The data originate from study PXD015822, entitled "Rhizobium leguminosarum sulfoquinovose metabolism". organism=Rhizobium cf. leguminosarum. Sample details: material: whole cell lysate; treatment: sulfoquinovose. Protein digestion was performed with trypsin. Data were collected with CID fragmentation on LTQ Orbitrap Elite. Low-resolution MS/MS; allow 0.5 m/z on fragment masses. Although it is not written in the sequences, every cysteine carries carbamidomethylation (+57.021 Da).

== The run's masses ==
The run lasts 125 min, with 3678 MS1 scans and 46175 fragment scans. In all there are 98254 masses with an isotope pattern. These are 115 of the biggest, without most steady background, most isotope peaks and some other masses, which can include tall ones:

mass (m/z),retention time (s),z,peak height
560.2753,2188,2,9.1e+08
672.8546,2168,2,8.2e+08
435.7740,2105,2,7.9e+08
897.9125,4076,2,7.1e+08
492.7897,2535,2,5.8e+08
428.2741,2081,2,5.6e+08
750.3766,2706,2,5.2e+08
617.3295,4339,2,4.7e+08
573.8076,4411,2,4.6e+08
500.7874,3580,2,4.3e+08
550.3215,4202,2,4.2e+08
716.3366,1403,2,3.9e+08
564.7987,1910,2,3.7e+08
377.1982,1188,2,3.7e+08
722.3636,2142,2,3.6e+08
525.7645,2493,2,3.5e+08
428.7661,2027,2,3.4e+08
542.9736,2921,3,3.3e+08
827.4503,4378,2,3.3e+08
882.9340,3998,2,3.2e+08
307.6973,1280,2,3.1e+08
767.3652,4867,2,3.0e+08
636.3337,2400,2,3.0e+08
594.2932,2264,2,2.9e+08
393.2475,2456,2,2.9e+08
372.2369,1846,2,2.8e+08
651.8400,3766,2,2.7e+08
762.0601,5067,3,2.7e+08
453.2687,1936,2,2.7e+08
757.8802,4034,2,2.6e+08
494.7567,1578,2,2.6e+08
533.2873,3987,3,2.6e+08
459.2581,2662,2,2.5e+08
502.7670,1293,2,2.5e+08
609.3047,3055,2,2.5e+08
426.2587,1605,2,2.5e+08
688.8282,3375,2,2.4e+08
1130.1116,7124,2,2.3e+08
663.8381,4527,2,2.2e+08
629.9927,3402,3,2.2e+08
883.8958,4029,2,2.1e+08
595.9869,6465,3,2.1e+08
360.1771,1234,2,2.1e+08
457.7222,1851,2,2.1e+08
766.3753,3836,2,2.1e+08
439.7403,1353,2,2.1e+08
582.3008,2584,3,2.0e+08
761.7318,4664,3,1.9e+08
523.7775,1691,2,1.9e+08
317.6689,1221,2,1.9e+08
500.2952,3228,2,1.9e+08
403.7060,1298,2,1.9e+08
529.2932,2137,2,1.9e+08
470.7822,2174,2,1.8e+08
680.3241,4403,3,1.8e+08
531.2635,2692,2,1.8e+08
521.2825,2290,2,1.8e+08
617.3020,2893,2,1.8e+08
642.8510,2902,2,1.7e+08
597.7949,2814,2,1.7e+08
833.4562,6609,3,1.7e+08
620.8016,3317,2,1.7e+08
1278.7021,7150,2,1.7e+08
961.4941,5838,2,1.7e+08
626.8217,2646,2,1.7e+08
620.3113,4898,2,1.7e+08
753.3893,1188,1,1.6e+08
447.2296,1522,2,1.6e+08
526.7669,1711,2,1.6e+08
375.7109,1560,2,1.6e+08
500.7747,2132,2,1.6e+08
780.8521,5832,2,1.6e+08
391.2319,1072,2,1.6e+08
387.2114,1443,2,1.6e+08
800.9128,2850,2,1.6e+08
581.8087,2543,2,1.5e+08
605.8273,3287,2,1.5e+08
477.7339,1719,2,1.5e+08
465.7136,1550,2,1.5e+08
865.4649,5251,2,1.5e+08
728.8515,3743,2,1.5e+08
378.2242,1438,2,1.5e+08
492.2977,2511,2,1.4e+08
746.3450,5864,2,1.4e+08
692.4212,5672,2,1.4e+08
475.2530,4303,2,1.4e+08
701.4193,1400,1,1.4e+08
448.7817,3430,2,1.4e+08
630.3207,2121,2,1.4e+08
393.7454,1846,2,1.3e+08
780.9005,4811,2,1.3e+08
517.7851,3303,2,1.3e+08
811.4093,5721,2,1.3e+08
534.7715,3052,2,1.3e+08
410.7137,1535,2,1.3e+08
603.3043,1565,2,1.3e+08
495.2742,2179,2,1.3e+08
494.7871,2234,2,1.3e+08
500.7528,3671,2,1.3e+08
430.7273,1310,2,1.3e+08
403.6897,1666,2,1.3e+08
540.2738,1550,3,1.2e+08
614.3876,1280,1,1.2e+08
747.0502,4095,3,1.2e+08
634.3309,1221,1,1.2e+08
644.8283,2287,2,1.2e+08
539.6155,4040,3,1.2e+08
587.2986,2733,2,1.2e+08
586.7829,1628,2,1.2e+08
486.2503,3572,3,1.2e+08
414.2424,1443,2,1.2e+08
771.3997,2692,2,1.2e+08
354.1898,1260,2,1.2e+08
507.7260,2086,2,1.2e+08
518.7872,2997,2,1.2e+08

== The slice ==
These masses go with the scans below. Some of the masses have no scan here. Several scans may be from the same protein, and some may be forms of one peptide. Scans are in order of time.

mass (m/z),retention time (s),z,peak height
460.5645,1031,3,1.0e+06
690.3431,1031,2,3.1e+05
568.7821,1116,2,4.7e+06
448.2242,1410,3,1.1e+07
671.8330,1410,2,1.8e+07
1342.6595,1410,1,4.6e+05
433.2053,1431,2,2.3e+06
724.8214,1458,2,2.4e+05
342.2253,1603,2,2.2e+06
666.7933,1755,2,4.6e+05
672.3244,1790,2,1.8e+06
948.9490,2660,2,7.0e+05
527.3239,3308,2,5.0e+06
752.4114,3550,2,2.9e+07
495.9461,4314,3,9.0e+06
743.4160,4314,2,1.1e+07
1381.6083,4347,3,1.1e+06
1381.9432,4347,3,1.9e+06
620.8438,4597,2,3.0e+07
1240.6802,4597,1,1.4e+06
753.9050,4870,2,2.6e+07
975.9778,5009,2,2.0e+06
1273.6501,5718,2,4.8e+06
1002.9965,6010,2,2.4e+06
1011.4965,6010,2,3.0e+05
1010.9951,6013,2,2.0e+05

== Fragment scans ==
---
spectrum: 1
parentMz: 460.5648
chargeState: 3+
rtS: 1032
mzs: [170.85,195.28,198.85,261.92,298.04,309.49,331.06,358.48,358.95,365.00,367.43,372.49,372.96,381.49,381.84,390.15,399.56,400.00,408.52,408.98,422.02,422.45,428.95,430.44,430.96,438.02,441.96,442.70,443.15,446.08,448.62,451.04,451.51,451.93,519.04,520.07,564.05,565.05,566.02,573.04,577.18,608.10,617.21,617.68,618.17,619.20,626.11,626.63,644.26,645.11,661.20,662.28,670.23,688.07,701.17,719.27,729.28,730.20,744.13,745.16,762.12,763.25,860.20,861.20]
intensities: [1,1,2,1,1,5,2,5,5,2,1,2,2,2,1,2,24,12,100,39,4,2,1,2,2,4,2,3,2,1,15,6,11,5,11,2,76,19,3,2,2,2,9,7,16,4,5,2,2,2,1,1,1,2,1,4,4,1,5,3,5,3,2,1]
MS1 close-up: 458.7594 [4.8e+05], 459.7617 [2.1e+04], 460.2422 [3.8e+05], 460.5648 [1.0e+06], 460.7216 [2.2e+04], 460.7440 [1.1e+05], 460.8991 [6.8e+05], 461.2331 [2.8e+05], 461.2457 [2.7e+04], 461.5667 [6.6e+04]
Peptide call: RYEDPTVEKDK
Confidence: 0.99
Alternatives: none close
Fragment matches: y5^2 309.49; b5^2 331.06; b6^2 381.49; y3 390.15; y7-18^2 399.56; y7^2 408.52; y4 519.04; y4 13C 520.07; b4 564.05; b4 13C 565.05; b10^2 617.21; y5 618.17; y5 13C 619.20; y6 719.27; b6-18 744.13; b6 762.12; b6 13C 763.25

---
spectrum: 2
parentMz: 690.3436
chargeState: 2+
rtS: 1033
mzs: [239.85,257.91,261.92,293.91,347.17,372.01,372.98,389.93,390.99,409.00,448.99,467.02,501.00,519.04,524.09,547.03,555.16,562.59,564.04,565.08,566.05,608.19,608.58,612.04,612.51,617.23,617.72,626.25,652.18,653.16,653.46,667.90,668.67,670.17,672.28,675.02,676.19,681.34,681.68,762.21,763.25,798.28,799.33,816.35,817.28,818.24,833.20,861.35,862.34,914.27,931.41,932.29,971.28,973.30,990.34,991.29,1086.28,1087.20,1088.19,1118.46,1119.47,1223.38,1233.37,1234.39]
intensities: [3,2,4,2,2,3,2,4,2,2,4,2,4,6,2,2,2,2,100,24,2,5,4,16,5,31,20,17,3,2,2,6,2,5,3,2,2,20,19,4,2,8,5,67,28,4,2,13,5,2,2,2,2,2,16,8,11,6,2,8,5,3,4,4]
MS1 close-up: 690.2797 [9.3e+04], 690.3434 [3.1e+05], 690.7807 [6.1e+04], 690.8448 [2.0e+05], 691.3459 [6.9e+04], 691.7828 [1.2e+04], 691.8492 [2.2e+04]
Same neutral mass as scan 1, at another charge and at about the same time. Shared peaks include scan 1's b4, b6 and b10^2.
Peptide call: RYEDPTVEKDK
Confidence: 0.99
Alternatives: none close
Fragment matches: y2 261.92; b3 448.99; b4-17 547.03; b4 564.04; b4 13C 565.08; y10^2 612.04; b10^2 617.23; precursor-18^2 681.34; b6 762.21; b6 13C 763.25; y7-18 798.28; y7 816.35; y7 13C 817.28; b7 861.35; b7 13C 862.34; y8-17 914.27; y8 931.41; b8-17 973.30; b8 990.34; b8 13C 991.29; b9 1118.46; b9 13C 1119.47; b10 1233.37

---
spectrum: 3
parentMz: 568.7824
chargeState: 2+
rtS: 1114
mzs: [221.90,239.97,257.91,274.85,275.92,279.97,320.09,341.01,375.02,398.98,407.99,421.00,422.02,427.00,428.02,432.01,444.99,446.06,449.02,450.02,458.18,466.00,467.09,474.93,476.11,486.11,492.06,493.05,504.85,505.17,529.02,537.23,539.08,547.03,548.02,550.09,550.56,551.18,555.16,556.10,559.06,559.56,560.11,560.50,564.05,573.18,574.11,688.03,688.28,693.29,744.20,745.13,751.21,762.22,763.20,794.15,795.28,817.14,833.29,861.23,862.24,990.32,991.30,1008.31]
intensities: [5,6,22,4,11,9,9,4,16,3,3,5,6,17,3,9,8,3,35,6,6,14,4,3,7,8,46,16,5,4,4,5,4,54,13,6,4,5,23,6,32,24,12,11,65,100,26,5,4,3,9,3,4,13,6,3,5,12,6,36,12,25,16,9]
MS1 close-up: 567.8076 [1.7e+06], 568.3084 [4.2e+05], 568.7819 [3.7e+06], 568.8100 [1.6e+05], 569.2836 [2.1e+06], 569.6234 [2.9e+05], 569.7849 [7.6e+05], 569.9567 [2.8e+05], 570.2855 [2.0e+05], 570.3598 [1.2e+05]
Relative to scan 1, this peptide measures about 243.12 Da lighter. The peaks in common include scan 1's b4 and b6. Moved by the same mass: scan 1's y4 to 275.92 (y2 here), y5 to 375.02 (y3 here), y6 to 476.11 (y4 here).
Peptide call: RYEDPTVEK
Confidence: 0.99
Alternatives: none close
Fragment matches: y2-18 257.91; y2 275.92; b2 320.09; y3 375.02; a3 421.00; b3-17 432.01; b3 449.02; b3 13C 450.02; y4-18 458.18; y4 476.11; b4-17 547.03; b4-17 13C 548.02; y5-18 555.16; precursor-18^2 559.56; b4 564.05; y5 573.18; y5 13C 574.11; y6 688.28; b6-18 744.20; b6 762.22; b6 13C 763.20; y7 817.14; a7 833.29; b7 861.23; b7 13C 862.24; b8 990.32; b8 13C 991.30

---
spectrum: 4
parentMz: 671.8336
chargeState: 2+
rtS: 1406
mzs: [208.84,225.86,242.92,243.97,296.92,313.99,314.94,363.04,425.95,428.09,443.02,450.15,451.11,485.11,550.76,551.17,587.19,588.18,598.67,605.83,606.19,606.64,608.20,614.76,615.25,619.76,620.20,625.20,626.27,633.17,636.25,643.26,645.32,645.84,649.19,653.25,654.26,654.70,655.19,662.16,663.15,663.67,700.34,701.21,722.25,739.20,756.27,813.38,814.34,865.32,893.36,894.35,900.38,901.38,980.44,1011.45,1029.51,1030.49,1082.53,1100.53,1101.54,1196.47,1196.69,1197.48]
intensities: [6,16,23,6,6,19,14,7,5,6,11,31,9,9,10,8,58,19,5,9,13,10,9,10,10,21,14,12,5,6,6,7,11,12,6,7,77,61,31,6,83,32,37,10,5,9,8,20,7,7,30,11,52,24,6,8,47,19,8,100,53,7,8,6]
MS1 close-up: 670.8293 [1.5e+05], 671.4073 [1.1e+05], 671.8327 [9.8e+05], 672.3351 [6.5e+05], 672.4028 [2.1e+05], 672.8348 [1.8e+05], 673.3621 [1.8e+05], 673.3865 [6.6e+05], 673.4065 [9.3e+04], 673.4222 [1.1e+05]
Peptide call: NQAESLIHSSEK
Confidence: 0.99
Alternatives: none close
Fragment matches: b2 242.92; b3-17 296.92; b3 313.99; y3 363.04; b4-17 425.95; b4 443.02; y4 450.15; y4 13C 451.11; y10^2 550.76; y5 587.19; y5 13C 588.18; b11^2 598.67; y11-18^2 605.83; y11^2 614.76; b6-18 625.20; b6 643.26; precursor-18^2 663.15; precursor-17^2 663.67; y6 700.34; y6 13C 701.21; b7-17 739.20; b7 756.27; y7 813.38; y7 13C 814.34; a8 865.32; b8 893.36; b8 13C 894.35; y8 900.38; y8 13C 901.38; b9 980.44; y9-18 1011.45; y9 1029.51; y9 13C 1030.49; y10-18 1082.53; y10 1100.53; y10 13C 1101.54; b11 1196.47

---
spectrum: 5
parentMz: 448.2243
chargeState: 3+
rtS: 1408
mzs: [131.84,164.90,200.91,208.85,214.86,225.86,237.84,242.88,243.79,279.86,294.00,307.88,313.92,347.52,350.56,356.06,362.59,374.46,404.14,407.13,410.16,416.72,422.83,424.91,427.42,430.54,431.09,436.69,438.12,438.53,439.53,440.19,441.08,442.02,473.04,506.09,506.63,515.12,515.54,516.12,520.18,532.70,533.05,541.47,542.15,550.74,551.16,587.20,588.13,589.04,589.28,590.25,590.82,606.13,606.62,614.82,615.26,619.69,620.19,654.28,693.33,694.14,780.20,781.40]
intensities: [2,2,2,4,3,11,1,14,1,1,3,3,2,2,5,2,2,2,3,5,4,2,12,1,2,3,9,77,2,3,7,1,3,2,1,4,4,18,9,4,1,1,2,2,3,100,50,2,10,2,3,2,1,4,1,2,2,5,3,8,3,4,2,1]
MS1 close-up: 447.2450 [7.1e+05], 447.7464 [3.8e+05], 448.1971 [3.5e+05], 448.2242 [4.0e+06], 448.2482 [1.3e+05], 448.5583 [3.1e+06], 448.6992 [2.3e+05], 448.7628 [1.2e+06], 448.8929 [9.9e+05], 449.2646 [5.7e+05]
Same neutral mass as scan 4, in a different charge state and at about the same time. Shared peaks include that scan's b2, y5 and y10^2.
Peptide call: NQAESLIHSSEK
Confidence: 0.98
Alternatives: none close
Fragment matches: y4^2 225.86; b2 242.88; y9^2 515.12; y10^2 550.74; y5 587.20

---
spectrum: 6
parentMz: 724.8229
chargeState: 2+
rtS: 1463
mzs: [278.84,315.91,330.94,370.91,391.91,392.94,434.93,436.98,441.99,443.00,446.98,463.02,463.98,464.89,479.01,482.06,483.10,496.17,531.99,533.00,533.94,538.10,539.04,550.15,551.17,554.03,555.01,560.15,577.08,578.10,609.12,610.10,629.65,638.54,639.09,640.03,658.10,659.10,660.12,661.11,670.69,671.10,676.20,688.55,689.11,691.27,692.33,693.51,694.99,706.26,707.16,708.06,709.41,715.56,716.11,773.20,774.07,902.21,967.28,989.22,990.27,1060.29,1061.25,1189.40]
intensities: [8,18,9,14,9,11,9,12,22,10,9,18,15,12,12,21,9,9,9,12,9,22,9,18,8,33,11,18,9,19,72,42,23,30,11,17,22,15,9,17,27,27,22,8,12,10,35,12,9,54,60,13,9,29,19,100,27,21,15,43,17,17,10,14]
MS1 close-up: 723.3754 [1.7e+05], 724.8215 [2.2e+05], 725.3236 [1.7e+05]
Peptide call: TASEASEPDADDIK
Confidence: 0.99
Alternatives: none close
Fragment matches: b5-18 441.99; y12^2 638.54; b7-18 658.10; y6 676.20; precursor-18^2 715.56; y7 773.20; y7 13C 774.07; y8 902.21; y9 989.22; y9 13C 990.27; y10 1060.29; y10 13C 1061.25; y11 1189.40

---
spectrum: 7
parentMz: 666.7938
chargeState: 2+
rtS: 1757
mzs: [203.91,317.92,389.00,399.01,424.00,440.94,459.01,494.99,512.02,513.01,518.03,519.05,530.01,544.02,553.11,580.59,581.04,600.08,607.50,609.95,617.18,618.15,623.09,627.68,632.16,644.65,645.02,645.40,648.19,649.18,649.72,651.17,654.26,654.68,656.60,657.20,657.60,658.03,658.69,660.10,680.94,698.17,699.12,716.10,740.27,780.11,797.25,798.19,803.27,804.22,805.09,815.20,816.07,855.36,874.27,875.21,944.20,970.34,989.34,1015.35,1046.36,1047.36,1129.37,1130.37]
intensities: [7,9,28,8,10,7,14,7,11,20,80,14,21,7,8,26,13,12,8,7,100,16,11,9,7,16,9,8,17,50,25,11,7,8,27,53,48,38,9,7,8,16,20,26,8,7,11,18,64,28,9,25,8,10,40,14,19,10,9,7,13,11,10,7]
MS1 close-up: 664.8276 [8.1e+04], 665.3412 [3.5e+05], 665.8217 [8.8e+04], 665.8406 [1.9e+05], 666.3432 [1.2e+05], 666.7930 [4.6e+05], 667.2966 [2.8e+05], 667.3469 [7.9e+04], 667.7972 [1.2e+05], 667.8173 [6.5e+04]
Peptide call: GDNGDAWVEANGK
Confidence: 0.99
Alternatives: none close
Fragment matches: y2 203.91; y3 317.92; y4 389.00; b5-18 440.94; b5 459.01; y9^2 494.99; b6-18 512.02; b6-17 513.01; y5 518.03; y5 13C 519.05; b6 530.01; y11^2 580.59; y6 617.18; y6 13C 618.15; precursor-18^2 657.60; b7-18 698.17; b7-17 699.12; b7 716.10; b8-18 797.25; b8-17 798.19; y7 803.27; y7 13C 804.22; b8 815.20; b8 13C 816.07; y8 874.27; y8 13C 875.21; b9 944.20; y9 989.34; b10 1015.35; y10 1046.36; b11 1129.37; b11 13C 1130.37

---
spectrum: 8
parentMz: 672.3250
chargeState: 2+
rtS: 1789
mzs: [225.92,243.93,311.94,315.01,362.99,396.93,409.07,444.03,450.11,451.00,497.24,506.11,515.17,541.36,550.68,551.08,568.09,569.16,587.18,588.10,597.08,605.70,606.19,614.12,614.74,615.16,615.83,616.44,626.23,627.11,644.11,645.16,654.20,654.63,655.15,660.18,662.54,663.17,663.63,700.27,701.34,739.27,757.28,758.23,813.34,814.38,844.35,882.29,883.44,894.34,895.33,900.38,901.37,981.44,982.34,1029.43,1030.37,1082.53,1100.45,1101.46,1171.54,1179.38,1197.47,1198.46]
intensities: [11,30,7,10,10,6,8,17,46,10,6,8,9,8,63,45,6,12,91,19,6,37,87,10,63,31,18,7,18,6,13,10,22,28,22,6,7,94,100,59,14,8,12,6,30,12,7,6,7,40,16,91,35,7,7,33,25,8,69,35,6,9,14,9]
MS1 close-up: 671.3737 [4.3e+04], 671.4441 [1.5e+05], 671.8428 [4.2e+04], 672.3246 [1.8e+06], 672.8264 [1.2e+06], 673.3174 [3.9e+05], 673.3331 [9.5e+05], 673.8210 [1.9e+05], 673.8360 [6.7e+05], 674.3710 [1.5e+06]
Compared with scan 4, the neutral mass is about 0.98 Da heavier. The peaks in common include that scan's y5, y6, y7, y8, y9, y10, y10^2 and y11^2.
Peptide call: N(+0.98)QAESLIHSSEK
Confidence: 0.85
Alternatives: NQ(+0.98)AESLIHSSEK, probability 0.15
The fragments leave the site open.
Fragment matches (first sequence): b2-18 225.92; b2 243.93; b3 315.01; y3 362.99; b4 444.03; y4 450.11; y4 13C 451.00; y9^2 515.17; y10^2 550.68; y5-18 569.16; y5 587.18; y5 13C 588.10; y11^2 614.74; b6-18 626.23; b6 644.11; precursor-18^2 663.63; y6 700.27; y6 13C 701.34; b7-18 739.27; b7 757.28; b7 13C 758.23; y7 813.34; y7 13C 814.38; y8-18 882.29; y8-17 883.44; b8 894.34; b8 13C 895.33; y8 900.38; y8 13C 901.37; b9 981.44; y9 1029.43; y9 13C 1030.37; y10-18 1082.53; y10 1100.45; y10 13C 1101.46; b11-18 1179.38; b11 1197.47; b11 13C 1198.46

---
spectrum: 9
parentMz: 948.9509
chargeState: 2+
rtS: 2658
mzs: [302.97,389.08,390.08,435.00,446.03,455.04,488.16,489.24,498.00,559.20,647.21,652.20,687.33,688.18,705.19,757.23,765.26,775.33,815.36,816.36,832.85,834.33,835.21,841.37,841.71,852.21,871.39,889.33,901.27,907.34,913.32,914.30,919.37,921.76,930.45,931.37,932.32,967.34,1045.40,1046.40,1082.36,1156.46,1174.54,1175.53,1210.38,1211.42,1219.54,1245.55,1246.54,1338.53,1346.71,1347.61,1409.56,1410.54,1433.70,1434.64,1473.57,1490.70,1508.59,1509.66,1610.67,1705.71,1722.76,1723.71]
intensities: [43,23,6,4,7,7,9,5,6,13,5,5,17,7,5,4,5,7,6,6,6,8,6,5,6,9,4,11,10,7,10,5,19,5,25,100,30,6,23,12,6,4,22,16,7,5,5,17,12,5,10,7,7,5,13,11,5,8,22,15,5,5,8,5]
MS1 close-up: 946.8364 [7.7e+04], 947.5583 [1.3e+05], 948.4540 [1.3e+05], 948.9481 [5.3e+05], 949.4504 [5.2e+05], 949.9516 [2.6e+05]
Peptide call: SQTFSTAEDN(+0.98)QQAVTIR
Confidence: 0.90
Alternatives: SQTFSTAEDNQ(+0.98)QAVTIR, probability 0.10
The fragments leave the site open.
Fragment matches (first sequence): y3 389.08; y3 13C 390.08; b4-18 446.03; y4 488.16; y5 559.20; b6 652.20; y6 687.33; y6 13C 688.18; b7-18 705.19; y7 815.36; b8-18 834.33; y15^2 841.37; b8 852.21; y8-17 913.32; y8-17 13C 914.30; y8 930.45; b9 967.34; y9 1045.40; y9 13C 1046.40; b10 1082.36; y10-18 1156.46; y10 1174.54; y10 13C 1175.53; b11 1210.38; b11 13C 1211.42; y11 1245.55; y11 13C 1246.54; b12 1338.53; y12 1346.71; y12 13C 1347.61; b13 1409.56; b13 13C 1410.54; y13 1433.70; y13 13C 1434.64; b14-18 1490.70; b14 1508.59; b14 13C 1509.66; b16-17 1705.71; b16 1722.76; b16 13C 1723.71

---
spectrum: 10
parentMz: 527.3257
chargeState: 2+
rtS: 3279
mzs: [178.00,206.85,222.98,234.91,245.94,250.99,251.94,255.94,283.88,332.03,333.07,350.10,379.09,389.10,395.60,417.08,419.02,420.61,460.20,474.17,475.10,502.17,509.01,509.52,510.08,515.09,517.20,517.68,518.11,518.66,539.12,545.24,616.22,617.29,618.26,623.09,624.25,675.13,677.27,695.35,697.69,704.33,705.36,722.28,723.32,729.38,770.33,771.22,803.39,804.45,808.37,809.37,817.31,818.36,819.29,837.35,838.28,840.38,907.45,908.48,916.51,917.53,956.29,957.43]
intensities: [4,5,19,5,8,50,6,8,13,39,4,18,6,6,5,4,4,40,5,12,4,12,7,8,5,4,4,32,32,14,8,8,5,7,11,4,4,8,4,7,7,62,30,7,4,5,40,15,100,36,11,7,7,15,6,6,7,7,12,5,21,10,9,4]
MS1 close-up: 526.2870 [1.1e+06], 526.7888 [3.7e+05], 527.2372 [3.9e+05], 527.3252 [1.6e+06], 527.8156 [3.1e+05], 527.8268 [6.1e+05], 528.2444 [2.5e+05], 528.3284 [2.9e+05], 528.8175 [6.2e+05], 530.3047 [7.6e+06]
Peptide call: HLVPFTIVK
Confidence: 0.99
Alternatives: none close
Fragment matches: a2 222.98; b2 250.99; b3-18 332.03; b3 350.10; y4 460.20; precursor-18^2 518.11; b6-18 677.27; b6 695.35; y6 704.33; y6 13C 705.36; y7 803.39; y7 13C 804.45; b7 808.37; b7 13C 809.37; b8 907.45; b8 13C 908.48; y8 916.51; y8 13C 917.53

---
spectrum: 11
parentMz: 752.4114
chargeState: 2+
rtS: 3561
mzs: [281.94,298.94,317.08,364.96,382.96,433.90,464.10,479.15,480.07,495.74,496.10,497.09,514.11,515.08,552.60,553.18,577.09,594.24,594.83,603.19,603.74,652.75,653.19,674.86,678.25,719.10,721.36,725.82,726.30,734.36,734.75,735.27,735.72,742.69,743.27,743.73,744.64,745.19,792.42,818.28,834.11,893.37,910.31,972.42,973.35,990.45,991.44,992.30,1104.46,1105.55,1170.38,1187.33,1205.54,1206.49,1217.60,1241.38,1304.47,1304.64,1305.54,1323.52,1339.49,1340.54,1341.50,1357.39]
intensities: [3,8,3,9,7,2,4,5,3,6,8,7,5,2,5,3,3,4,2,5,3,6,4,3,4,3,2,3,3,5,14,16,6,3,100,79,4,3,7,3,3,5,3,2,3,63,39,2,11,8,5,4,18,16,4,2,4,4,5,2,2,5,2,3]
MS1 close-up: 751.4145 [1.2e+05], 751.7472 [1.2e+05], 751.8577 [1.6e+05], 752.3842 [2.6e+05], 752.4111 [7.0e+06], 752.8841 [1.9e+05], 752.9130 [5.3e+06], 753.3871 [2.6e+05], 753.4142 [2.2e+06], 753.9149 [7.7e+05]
Peptide call: QAVTNPTNTLFAVK
Confidence: 0.99
Alternatives: none close
Fragment matches: b3-17 281.94; b3 298.94; y3 317.08; y4 464.10; y9^2 495.74; b5-18 496.10; b5 514.11; b5 13C 515.08; y11^2 603.19; y12^2 652.75; y6 678.25; precursor-18^2 743.27; y7 792.42; y8 893.37; b9-17 910.31; y9-18 972.42; y9-17 973.35; y9 990.45; y9 13C 991.44; y10 1104.46; y10 13C 1105.55; b11-17 1170.38; y11 1205.54; y11 13C 1206.49; y12 1304.64; b13-18 1339.49; b13-17 1340.54; b13-17 13C 1341.50

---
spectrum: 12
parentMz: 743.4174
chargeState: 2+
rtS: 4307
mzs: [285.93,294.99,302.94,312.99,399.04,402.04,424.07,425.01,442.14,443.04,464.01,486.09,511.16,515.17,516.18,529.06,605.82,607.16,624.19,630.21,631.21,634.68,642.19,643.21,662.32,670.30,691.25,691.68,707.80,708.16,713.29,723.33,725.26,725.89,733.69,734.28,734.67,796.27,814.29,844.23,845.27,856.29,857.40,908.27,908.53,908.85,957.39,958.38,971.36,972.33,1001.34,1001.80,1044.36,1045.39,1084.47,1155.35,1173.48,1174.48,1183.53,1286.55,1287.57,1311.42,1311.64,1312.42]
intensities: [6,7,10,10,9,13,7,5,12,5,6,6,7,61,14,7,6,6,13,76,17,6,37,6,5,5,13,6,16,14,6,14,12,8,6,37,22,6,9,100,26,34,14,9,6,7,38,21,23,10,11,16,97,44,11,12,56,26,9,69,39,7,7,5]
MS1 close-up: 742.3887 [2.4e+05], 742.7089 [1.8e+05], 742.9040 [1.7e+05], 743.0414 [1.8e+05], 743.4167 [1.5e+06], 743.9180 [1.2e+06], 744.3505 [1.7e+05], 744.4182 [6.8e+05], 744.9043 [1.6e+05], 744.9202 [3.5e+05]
Peptide call: AKLESLVDDLVQR
Confidence: 0.99
Alternatives: none close
Fragment matches: y2-17 285.93; b3-18 294.99; y2 302.94; b3 312.99; y3 402.04; b4-18 424.07; b4 442.14; b9^2 486.09; b5-18 511.16; y4 515.17; y4 13C 516.18; b5 529.06; b6-18 624.19; y5 630.21; y5 13C 631.21; y11-18^2 634.68; b6 642.19; b6 13C 643.21; y12^2 707.80; a7 713.29; b7-18 723.33; precursor-18^2 734.28; y7 844.23; y7 13C 845.27; b8 856.29; b8 13C 857.40; y8 957.39; y8 13C 958.38; b9 971.36; b9 13C 972.33; y9 1044.36; y9 13C 1045.39; b10 1084.47; y10 1173.48; y10 13C 1174.48; b11 1183.53; y11 1286.55; y11 13C 1287.57; b12 1311.64

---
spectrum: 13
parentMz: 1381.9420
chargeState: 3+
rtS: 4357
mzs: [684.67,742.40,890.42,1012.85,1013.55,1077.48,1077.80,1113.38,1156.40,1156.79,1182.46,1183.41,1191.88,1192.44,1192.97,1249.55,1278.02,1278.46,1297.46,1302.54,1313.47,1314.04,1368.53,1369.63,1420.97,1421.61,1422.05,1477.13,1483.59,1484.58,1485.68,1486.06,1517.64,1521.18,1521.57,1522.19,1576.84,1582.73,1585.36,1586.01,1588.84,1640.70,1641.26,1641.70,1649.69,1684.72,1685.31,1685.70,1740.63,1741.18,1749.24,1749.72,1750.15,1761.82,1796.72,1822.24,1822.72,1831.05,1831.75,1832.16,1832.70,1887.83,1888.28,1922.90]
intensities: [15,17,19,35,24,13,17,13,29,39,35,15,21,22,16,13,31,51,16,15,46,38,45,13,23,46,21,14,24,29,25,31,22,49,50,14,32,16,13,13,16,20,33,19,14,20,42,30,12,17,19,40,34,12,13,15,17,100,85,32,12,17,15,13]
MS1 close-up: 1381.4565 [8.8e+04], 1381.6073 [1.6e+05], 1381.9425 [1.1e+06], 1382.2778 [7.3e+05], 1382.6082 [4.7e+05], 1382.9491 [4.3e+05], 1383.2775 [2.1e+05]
Peptide call: LGQAIYEAQQAESGAAGDASAEGGDN(+0.98)VVDADYEEIKDDDR
Confidence: 0.80
Alternatives: LGQAIYEAQQAESGAAGDASAEGGDNVVDADYEEIKDDDR picked at isotope +1, probability 0.10
The 1 Da shift has two readings: isotope or deamidation.
Fragment matches (first sequence): y11^2 684.67; y12^2 742.40; y7 890.42; y18^2 1013.55; y19^2 1077.80; y20^2 1113.38; y21^2 1156.79; y9 1182.46; y9 13C 1183.41; y22^2 1192.44; y24^2 1278.46; y10 1297.46; b12 1302.54; y25^2 1314.04; y11 1368.53; y11 13C 1369.63; y28^2 1421.61; y29-18^2 1477.13; y12 1483.59; y29^2 1486.06; b15 1517.64; y30^2 1521.57; y13 1582.73; y31^2 1586.01; b16 1588.84; y32-18^2 1640.70; y32^2 1649.69; y33^2 1685.31; y34^2 1749.72; y15 1796.72; y35-18^2 1822.24; y35^2 1831.05; b19 1831.75; y36^2 1887.83

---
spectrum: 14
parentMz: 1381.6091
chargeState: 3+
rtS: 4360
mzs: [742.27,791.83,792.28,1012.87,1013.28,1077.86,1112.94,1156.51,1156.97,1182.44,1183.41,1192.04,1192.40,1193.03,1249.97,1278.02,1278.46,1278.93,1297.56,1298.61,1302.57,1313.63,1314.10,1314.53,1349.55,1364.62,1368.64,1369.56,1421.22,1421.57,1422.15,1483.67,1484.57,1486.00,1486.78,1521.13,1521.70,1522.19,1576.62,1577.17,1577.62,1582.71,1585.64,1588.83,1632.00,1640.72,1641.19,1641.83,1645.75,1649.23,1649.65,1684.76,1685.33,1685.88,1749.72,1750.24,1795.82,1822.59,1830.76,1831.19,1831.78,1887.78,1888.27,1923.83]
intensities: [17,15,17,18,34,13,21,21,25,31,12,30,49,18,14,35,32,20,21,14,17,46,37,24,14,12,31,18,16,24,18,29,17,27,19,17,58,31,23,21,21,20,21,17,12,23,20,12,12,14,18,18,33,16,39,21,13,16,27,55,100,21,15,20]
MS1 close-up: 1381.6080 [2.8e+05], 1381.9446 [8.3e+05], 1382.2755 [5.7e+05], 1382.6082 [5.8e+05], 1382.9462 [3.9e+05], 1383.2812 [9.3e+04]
Peptide call: LGQAIYEAQQAESGAAGDASAEGGDNVVDADYEEIKDDDR
Confidence: 0.99
Alternatives: none close
Fragment matches: y12^2 or y20^3 742.27; y13^2 791.83; y18^2 1013.28; y20^2 1112.94; y21^2 1156.97; y9 1182.44; y9 13C 1183.41; y22^2 1192.40; y23^2 1249.97; y24^2 1278.02; y10 1297.56; y10 13C 1298.61; b12 1302.57; y25^2 1313.63; y26^2 1349.55; y11 1368.64; y11 13C 1369.56; y28^2 1421.57; y12 1483.67; y12 13C 1484.57; y29^2 1486.00; y30^2 1521.13; y13 1582.71; y31^2 1585.64; b16 1588.83; b17 1645.75; y32^2 1649.65; y33^2 1684.76; y34^2 1749.72; y15 1795.82; y35^2 1831.19; b19 1831.78; y36^2 1887.78

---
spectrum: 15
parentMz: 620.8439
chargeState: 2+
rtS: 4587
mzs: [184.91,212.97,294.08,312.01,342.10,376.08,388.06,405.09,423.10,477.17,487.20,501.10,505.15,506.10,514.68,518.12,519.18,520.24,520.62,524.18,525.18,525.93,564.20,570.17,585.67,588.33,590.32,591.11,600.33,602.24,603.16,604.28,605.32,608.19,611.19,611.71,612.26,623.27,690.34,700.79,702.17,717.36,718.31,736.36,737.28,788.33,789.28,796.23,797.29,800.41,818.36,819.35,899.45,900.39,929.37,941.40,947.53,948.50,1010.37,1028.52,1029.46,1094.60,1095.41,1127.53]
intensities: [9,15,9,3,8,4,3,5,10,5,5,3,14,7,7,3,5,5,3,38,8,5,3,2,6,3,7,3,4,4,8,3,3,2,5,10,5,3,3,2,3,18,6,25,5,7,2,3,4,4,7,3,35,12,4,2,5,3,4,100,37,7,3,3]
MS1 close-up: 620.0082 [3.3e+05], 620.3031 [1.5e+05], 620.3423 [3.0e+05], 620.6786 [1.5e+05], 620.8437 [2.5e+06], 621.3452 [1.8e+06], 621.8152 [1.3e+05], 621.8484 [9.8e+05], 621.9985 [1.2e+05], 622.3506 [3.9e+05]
Peptide call: LVEYLVTEFK
Confidence: 0.99
Alternatives: none close
Fragment matches: b2 212.97; y2 294.08; b3 342.10; y3-18 405.09; y3 423.10; a4 477.17; b4-18 487.20; b4 505.15; y8^2 514.68; y4 524.18; y4 13C 525.18; y9^2 564.20; b5-18 600.33; precursor-18^2 611.71; y5 623.27; b6 717.36; y6 736.36; y6 13C 737.28; b7-18 800.41; b7 818.36; b7 13C 819.35; y7 899.45; y7 13C 900.39; b8-18 929.37; b8 947.53; b8 13C 948.50; y8-18 1010.37; y8 1028.52; y8 13C 1029.46; b9 1094.60; b9 13C 1095.41; y9 1127.53

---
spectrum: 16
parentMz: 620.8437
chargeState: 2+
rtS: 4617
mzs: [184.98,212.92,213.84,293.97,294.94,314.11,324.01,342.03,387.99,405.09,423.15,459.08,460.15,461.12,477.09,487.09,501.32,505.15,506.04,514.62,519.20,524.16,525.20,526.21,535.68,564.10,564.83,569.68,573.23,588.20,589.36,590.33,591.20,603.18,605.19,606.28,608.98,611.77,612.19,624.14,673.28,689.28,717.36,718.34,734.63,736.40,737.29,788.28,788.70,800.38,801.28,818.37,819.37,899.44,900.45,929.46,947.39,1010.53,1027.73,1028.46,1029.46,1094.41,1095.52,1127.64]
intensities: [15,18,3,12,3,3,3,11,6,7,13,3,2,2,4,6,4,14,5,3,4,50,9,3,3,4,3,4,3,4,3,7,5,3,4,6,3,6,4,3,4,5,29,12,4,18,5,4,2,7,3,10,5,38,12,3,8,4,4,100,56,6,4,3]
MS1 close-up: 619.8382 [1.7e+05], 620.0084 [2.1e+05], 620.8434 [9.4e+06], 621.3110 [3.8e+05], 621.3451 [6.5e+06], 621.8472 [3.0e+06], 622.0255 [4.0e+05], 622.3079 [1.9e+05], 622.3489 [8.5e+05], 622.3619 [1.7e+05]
The same precursor as scan 15. Shared peaks include that scan's y2, y3, y4, y6, y7, y8, y8^2 and y9.
Peptide call: LVEYLVTEFK
Confidence: 0.99
Alternatives: none close
Fragment matches: a2 184.98; b2 212.92; y2 293.97; a3 314.11; b3-18 324.01; b3 342.03; y3-18 405.09; y3 423.15; a4 477.09; b4-18 487.09; b4 505.15; b4 13C 506.04; y8^2 514.62; y4 524.16; y4 13C 525.20; y5-18 605.19; y5-17 606.28; precursor-18^2 611.77; a6 689.28; b6 717.36; y6 736.40; y6 13C 737.29; b7-18 800.38; b7-18 13C 801.28; b7 818.37; b7 13C 819.37; y7 899.44; y7 13C 900.45; b8-18 929.46; b8 947.39; y8 1028.46; y8 13C 1029.46; b9 1094.41; b9 13C 1095.52; y9 1127.64

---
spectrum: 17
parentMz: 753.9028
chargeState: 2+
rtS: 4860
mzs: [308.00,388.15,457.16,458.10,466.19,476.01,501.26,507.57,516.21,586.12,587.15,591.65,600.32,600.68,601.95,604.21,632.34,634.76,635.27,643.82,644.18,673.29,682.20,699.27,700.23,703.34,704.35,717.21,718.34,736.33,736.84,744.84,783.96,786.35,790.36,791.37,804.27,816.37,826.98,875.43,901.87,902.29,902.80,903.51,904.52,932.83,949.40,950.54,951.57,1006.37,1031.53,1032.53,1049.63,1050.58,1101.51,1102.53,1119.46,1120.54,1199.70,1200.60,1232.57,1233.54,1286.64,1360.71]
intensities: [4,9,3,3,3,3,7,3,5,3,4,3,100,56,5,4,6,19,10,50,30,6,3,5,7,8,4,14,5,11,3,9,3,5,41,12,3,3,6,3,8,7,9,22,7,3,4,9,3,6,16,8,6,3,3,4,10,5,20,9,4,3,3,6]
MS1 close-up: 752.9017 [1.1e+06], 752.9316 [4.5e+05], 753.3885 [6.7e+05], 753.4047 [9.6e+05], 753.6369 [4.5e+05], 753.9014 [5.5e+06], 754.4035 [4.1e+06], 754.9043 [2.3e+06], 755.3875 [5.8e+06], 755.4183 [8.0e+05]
Peptide call: GYSPAQISAMILQK
Confidence: 0.99
Alternatives: none close
Fragment matches: b3 308.00; y3 388.15; b5-18 458.10; b5 476.01; y4 501.26; y9^2 516.21; b6-18 586.12; b6-17 587.15; y11^2 600.32; b6 604.21; y5 632.34; y12-18^2 634.76; y12^2 643.82; b7-18 699.27; b7-17 700.23; y6 703.34; y6 13C 704.35; b7 717.21; b7 13C 718.34; precursor-18^2 744.84; b8-18 786.35; y7 790.36; y7 13C 791.37; b8 804.27; b9 875.43; y8 903.51; y8 13C 904.52; b10 1006.37; y9 1031.53; y9 13C 1032.53; b11-18 1101.51; b11 1119.46; b11 13C 1120.54; y11 1199.70; y11 13C 1200.60; b12 1232.57; b12 13C 1233.54; y12 1286.64; b13 1360.71

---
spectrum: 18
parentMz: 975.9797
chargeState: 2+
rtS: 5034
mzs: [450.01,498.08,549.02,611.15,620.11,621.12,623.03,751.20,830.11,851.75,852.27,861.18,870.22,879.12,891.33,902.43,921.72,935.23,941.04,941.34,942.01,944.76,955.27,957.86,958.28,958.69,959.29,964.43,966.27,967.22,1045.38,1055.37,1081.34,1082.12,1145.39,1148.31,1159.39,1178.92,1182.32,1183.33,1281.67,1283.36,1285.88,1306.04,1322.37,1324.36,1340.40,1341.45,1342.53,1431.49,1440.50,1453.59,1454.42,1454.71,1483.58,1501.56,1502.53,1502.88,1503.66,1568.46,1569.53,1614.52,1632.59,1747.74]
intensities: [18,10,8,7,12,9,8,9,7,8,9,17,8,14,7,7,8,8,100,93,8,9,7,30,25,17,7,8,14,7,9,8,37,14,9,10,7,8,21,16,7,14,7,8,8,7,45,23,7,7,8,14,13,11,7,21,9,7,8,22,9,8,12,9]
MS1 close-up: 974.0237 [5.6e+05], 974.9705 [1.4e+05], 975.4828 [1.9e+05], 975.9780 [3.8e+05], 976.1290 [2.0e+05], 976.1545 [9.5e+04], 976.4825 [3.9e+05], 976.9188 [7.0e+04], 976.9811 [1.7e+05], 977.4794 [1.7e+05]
Peptide call: VIGIDLGTTN(+0.98)SCVAVMDGK
Confidence: 0.98
Alternatives: none close
Fragment matches: y4 450.01; b5 498.08; y5 549.02; b6 611.15; y6 620.11; b8-18 751.20; b9-18 852.27; y8-18 861.18; b9 870.22; y8 879.12; y9 966.27; y9 13C 967.22; b11-17 1055.37; y10 1081.34; y11 1182.32; y11 13C 1183.33; y12 1283.36; y13-18 1322.37; y13 1340.40; y13 13C 1341.45; y14 1453.59; y14 13C 1454.42; b15-18 1483.58; b15 1501.56; b15 13C 1502.53; y15 1568.46; y15 13C 1569.53; b16-18 1614.52; b16 1632.59; b17 1747.74

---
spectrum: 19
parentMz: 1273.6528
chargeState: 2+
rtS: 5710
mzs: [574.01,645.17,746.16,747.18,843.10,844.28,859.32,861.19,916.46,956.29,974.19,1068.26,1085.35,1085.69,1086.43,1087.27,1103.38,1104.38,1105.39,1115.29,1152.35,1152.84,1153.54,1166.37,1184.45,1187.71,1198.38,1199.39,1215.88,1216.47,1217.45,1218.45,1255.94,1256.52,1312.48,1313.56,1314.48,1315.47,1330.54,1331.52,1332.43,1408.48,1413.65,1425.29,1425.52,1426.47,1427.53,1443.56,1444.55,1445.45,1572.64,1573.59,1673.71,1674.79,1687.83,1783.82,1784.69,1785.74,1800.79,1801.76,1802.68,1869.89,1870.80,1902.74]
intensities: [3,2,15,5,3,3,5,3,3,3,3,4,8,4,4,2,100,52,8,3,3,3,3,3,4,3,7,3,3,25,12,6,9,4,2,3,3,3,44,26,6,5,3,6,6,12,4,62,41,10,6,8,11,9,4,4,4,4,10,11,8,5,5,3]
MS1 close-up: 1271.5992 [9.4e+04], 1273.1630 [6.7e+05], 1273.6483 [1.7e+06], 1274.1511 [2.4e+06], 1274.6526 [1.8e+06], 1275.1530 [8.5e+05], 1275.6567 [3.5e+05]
Peptide call: IELSSSQQTEINLPFITADASGPK
Confidence: 0.99
Alternatives: none close
Fragment matches: y6 574.01; y7 645.17; y8 746.16; y8 13C 747.18; y9 859.32; b9-18 956.29; b9 974.19; b10-18 1085.35; y11 or b10 1103.38; b11 or y12 1216.47; y13 1330.54; y13 13C 1331.52; b13-17 1426.47; b13-17 13C 1427.53; y14 or b13 1443.56; y15 1572.64; y16 1673.71; y16 13C 1674.79; b15 1687.83; b16 1800.79; y17 1801.76; y17 13C 1802.68

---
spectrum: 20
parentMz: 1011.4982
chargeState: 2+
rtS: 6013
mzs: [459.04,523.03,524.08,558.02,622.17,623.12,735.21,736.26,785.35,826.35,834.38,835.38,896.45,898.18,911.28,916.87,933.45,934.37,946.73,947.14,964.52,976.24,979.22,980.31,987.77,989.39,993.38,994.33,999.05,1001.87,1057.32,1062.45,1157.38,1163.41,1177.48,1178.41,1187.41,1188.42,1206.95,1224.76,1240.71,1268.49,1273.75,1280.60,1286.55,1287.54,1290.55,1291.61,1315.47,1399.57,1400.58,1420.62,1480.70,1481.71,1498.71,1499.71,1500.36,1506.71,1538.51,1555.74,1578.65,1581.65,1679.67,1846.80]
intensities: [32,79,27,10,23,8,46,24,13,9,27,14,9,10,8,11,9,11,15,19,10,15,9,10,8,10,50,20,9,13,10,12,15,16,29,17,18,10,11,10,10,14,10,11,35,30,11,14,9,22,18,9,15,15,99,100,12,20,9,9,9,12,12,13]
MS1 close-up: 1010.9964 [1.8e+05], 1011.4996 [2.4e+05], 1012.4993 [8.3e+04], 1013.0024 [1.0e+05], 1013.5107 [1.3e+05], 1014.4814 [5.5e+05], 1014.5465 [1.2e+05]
Peptide call: DAGVTASEIDEVVLVGGM(+15.99)SR picked at isotope +1
Confidence: 0.99
Alternatives: none close
Fragment matches: y5 523.03; y5 13C 524.08; y6 622.17; y6 13C 623.12; y7 735.21; y7 13C 736.26; b9-18 826.35; y8 834.38; y8 13C 835.38; y9 933.45; precursor-18^2 1001.87; y10 1062.45; y11 1177.48; y11 13C 1178.41; b12 1187.41; b12 13C 1188.42; b13-18 1268.49; b13 1286.55; b13 13C 1287.54; y12 1290.55; b14 1399.57; b14 13C 1400.58; b15-18 1480.70; b15-18 13C 1481.71; b15 1498.71; b15 13C 1499.71; y14 1506.71; b16 1555.74; b19 1846.80

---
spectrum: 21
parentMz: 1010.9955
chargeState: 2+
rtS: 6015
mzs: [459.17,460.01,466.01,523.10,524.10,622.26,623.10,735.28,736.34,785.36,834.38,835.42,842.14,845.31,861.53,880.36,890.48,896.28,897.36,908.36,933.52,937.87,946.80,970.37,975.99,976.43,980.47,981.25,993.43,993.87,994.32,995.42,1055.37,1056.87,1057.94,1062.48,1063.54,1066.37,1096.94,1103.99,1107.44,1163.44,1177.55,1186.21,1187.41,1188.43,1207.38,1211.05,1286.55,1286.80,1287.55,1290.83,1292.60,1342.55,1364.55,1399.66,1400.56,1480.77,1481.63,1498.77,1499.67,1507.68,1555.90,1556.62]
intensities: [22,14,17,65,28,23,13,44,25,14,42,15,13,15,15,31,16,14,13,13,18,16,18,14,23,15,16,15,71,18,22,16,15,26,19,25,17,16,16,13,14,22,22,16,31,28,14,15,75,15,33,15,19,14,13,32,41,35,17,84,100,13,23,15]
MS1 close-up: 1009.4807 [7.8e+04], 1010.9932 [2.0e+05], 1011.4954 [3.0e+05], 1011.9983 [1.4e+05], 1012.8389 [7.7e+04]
Peptide call: DAGVTASEIDEVVLVGGM(+15.99)SR
Confidence: 0.90
Alternatives: none close
Fragment matches: y4 466.01; y5 523.10; y5 13C 524.10; y6 622.26; y7 735.28; y7 13C 736.34; y8 834.38; y8 13C 835.42; y9 933.52; y10 1062.48; y10 13C 1063.54; y11 1177.55; b12 1187.41; b12 13C 1188.43; b13 1286.55; b14 1399.66; b15-18 1480.77; b15-18 13C 1481.63; b15 1498.77

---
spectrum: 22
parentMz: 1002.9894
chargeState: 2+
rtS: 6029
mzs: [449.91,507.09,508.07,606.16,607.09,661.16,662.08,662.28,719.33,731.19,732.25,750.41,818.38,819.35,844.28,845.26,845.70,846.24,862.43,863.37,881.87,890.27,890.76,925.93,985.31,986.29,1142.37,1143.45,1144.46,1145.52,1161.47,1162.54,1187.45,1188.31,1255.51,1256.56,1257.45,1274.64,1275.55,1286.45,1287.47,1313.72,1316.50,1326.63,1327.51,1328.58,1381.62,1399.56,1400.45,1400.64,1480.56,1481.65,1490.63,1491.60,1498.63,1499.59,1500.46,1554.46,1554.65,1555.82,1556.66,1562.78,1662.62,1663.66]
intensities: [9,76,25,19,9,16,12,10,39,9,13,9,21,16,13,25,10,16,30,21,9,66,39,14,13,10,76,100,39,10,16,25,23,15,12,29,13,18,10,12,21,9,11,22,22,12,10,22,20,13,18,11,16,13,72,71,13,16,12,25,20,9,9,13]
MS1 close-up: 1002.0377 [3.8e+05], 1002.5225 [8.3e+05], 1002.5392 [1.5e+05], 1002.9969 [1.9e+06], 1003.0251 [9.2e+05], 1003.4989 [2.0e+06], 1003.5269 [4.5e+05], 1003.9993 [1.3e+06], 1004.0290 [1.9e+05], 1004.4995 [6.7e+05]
Compared with scan 21, this peptide measures about 16.01 Da lighter. Recurring here: scan 21's b12, b13, b14 and b15. Moved by the same mass: that scan's y5 to 507.09, y6 to 606.16, y7 to 719.33, y8 to 818.38, y11 to 1161.47.
Peptide call: DAGVTASEIDEVVLVGGMSR
Confidence: 0.90
Alternatives: none close
Fragment matches: y5 507.09; y5 13C 508.07; y6 606.16; y6 13C 607.09; y7 719.33; b8 731.19; y8 818.38; b9 844.28; y11 1161.47; b12 1187.45; b12 13C 1188.31; y12-18 1256.56; y12-18 13C 1257.45; y12 1274.64; y12 13C 1275.55; b13 1286.45; b14-18 1381.62; b14 1399.56; b14 13C 1400.45; b15-18 1480.56; b15-18 13C 1481.65; y14 1490.63; y14 13C 1491.60; b15 1498.63; b15 13C 1499.59; b16 1555.82; b16 13C 1556.66; y16 1662.62

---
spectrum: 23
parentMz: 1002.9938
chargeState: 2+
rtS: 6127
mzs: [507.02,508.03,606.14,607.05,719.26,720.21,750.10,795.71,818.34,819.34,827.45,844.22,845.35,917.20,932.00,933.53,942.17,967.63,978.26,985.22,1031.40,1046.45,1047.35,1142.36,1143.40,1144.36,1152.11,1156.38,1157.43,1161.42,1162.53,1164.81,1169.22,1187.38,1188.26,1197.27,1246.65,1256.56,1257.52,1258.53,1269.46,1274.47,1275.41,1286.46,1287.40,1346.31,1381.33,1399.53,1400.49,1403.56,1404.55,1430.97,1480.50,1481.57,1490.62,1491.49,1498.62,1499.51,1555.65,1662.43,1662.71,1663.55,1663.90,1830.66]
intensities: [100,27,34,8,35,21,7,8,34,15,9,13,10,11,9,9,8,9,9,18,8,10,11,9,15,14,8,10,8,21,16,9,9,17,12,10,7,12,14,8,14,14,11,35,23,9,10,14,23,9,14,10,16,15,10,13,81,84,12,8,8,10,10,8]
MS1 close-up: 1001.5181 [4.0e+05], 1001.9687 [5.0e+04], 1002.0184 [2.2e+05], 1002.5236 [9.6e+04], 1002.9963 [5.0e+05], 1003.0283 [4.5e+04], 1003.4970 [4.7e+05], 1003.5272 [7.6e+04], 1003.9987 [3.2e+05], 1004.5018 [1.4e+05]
The same precursor as scan 22, but 2 min later. The peaks in common include that scan's y5, y6, y7, y8, y11, y12, y14 and y16.
Peptide call: DAGVTASEIDEVVLVGGMSR
Confidence: 0.99
Alternatives: none close
Fragment matches: y5 507.02; y5 13C 508.03; y6 606.14; y6 13C 607.05; y7 719.26; y7 13C 720.21; y8 818.34; y8 13C 819.34; b9 844.22; y10 1046.45; y11-18 1143.40; y11-18 13C 1144.36; y11 1161.42; y11 13C 1162.53; b12 1187.38; b12 13C 1188.26; y12-18 1256.56; y12-17 1257.52; y12 1274.47; y12 13C 1275.41; b13 1286.46; b13 13C 1287.40; b14 1399.53; y13 1403.56; y14 1490.62; b15 1498.62; b15 13C 1499.51; b16 1555.65; y16 1662.71; y16 13C 1663.55; b19 1830.66

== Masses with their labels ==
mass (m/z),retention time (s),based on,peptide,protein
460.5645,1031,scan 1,RYEDPTVEKDK,dnaK
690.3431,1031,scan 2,RYEDPTVEKDK,dnaK
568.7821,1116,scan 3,RYEDPTVEK,dnaK
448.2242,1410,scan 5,NQAESLIHSSEK,a variant or close relative of dnaK
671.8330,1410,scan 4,NQAESLIHSSEK,a variant or close relative of dnaK
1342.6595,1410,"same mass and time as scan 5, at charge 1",NQAESLIHSSEK,a variant or close relative of dnaK
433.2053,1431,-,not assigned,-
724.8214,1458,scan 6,TASEASEPDADDIK,a variant or close relative of dnaK
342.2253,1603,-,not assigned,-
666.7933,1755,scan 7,GDNGDAWVEANGK,dnaK
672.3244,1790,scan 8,N(+0.98)QAESLIHSSEK (site uncertain),a variant or close relative of dnaK
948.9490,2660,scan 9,SQTFSTAEDN(+0.98)QQAVTIR (site uncertain),dnaK
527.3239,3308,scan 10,HLVPFTIVK,dnaK
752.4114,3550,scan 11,QAVTNPTNTLFAVK,dnaK
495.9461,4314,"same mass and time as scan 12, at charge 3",AKLESLVDDLVQR,dnaK
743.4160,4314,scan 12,AKLESLVDDLVQR,dnaK
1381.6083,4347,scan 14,LGQAIYEAQQAESGAAGDASAEGGDNVVDADYEEIKDDDR,a variant or close relative of dnaK
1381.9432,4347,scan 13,LGQAIYEAQQAESGAAGDASAEGGDN(+0.98)VVDADYEEIKDDDR (uncertain),a variant or close relative of dnaK
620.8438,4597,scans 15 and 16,LVEYLVTEFK,a variant or close relative of dnaK
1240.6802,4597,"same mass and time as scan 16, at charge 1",LVEYLVTEFK,a variant or close relative of dnaK
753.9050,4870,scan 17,GYSPAQISAMILQK,dnaK
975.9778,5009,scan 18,VIGIDLGTTN(+0.98)SCVAVMDGK,dnaK
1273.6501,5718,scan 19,IELSSSQQTEINLPFITADASGPK,dnaK
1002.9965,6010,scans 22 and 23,DAGVTASEIDEVVLVGGMSR,a variant or close relative of dnaK
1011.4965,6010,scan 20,DAGVTASEIDEVVLVGGM(+15.99)SR picked at isotope +1,a variant or close relative of dnaK
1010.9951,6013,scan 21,DAGVTASEIDEVVLVGGM(+15.99)SR,a variant or close relative of dnaK

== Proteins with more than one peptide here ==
- Scans 1, 2, 3, 4, 5, 6, 7, 8, 9, 10, 11, 12, 13, 14, 15, 16, 17, 18, 19, 20, 21, 22 and 23: 15 peptides of Chaperone protein DnaK (dnaK, B5ZWQ2, Rhizobium leguminosarum) or of its close relatives.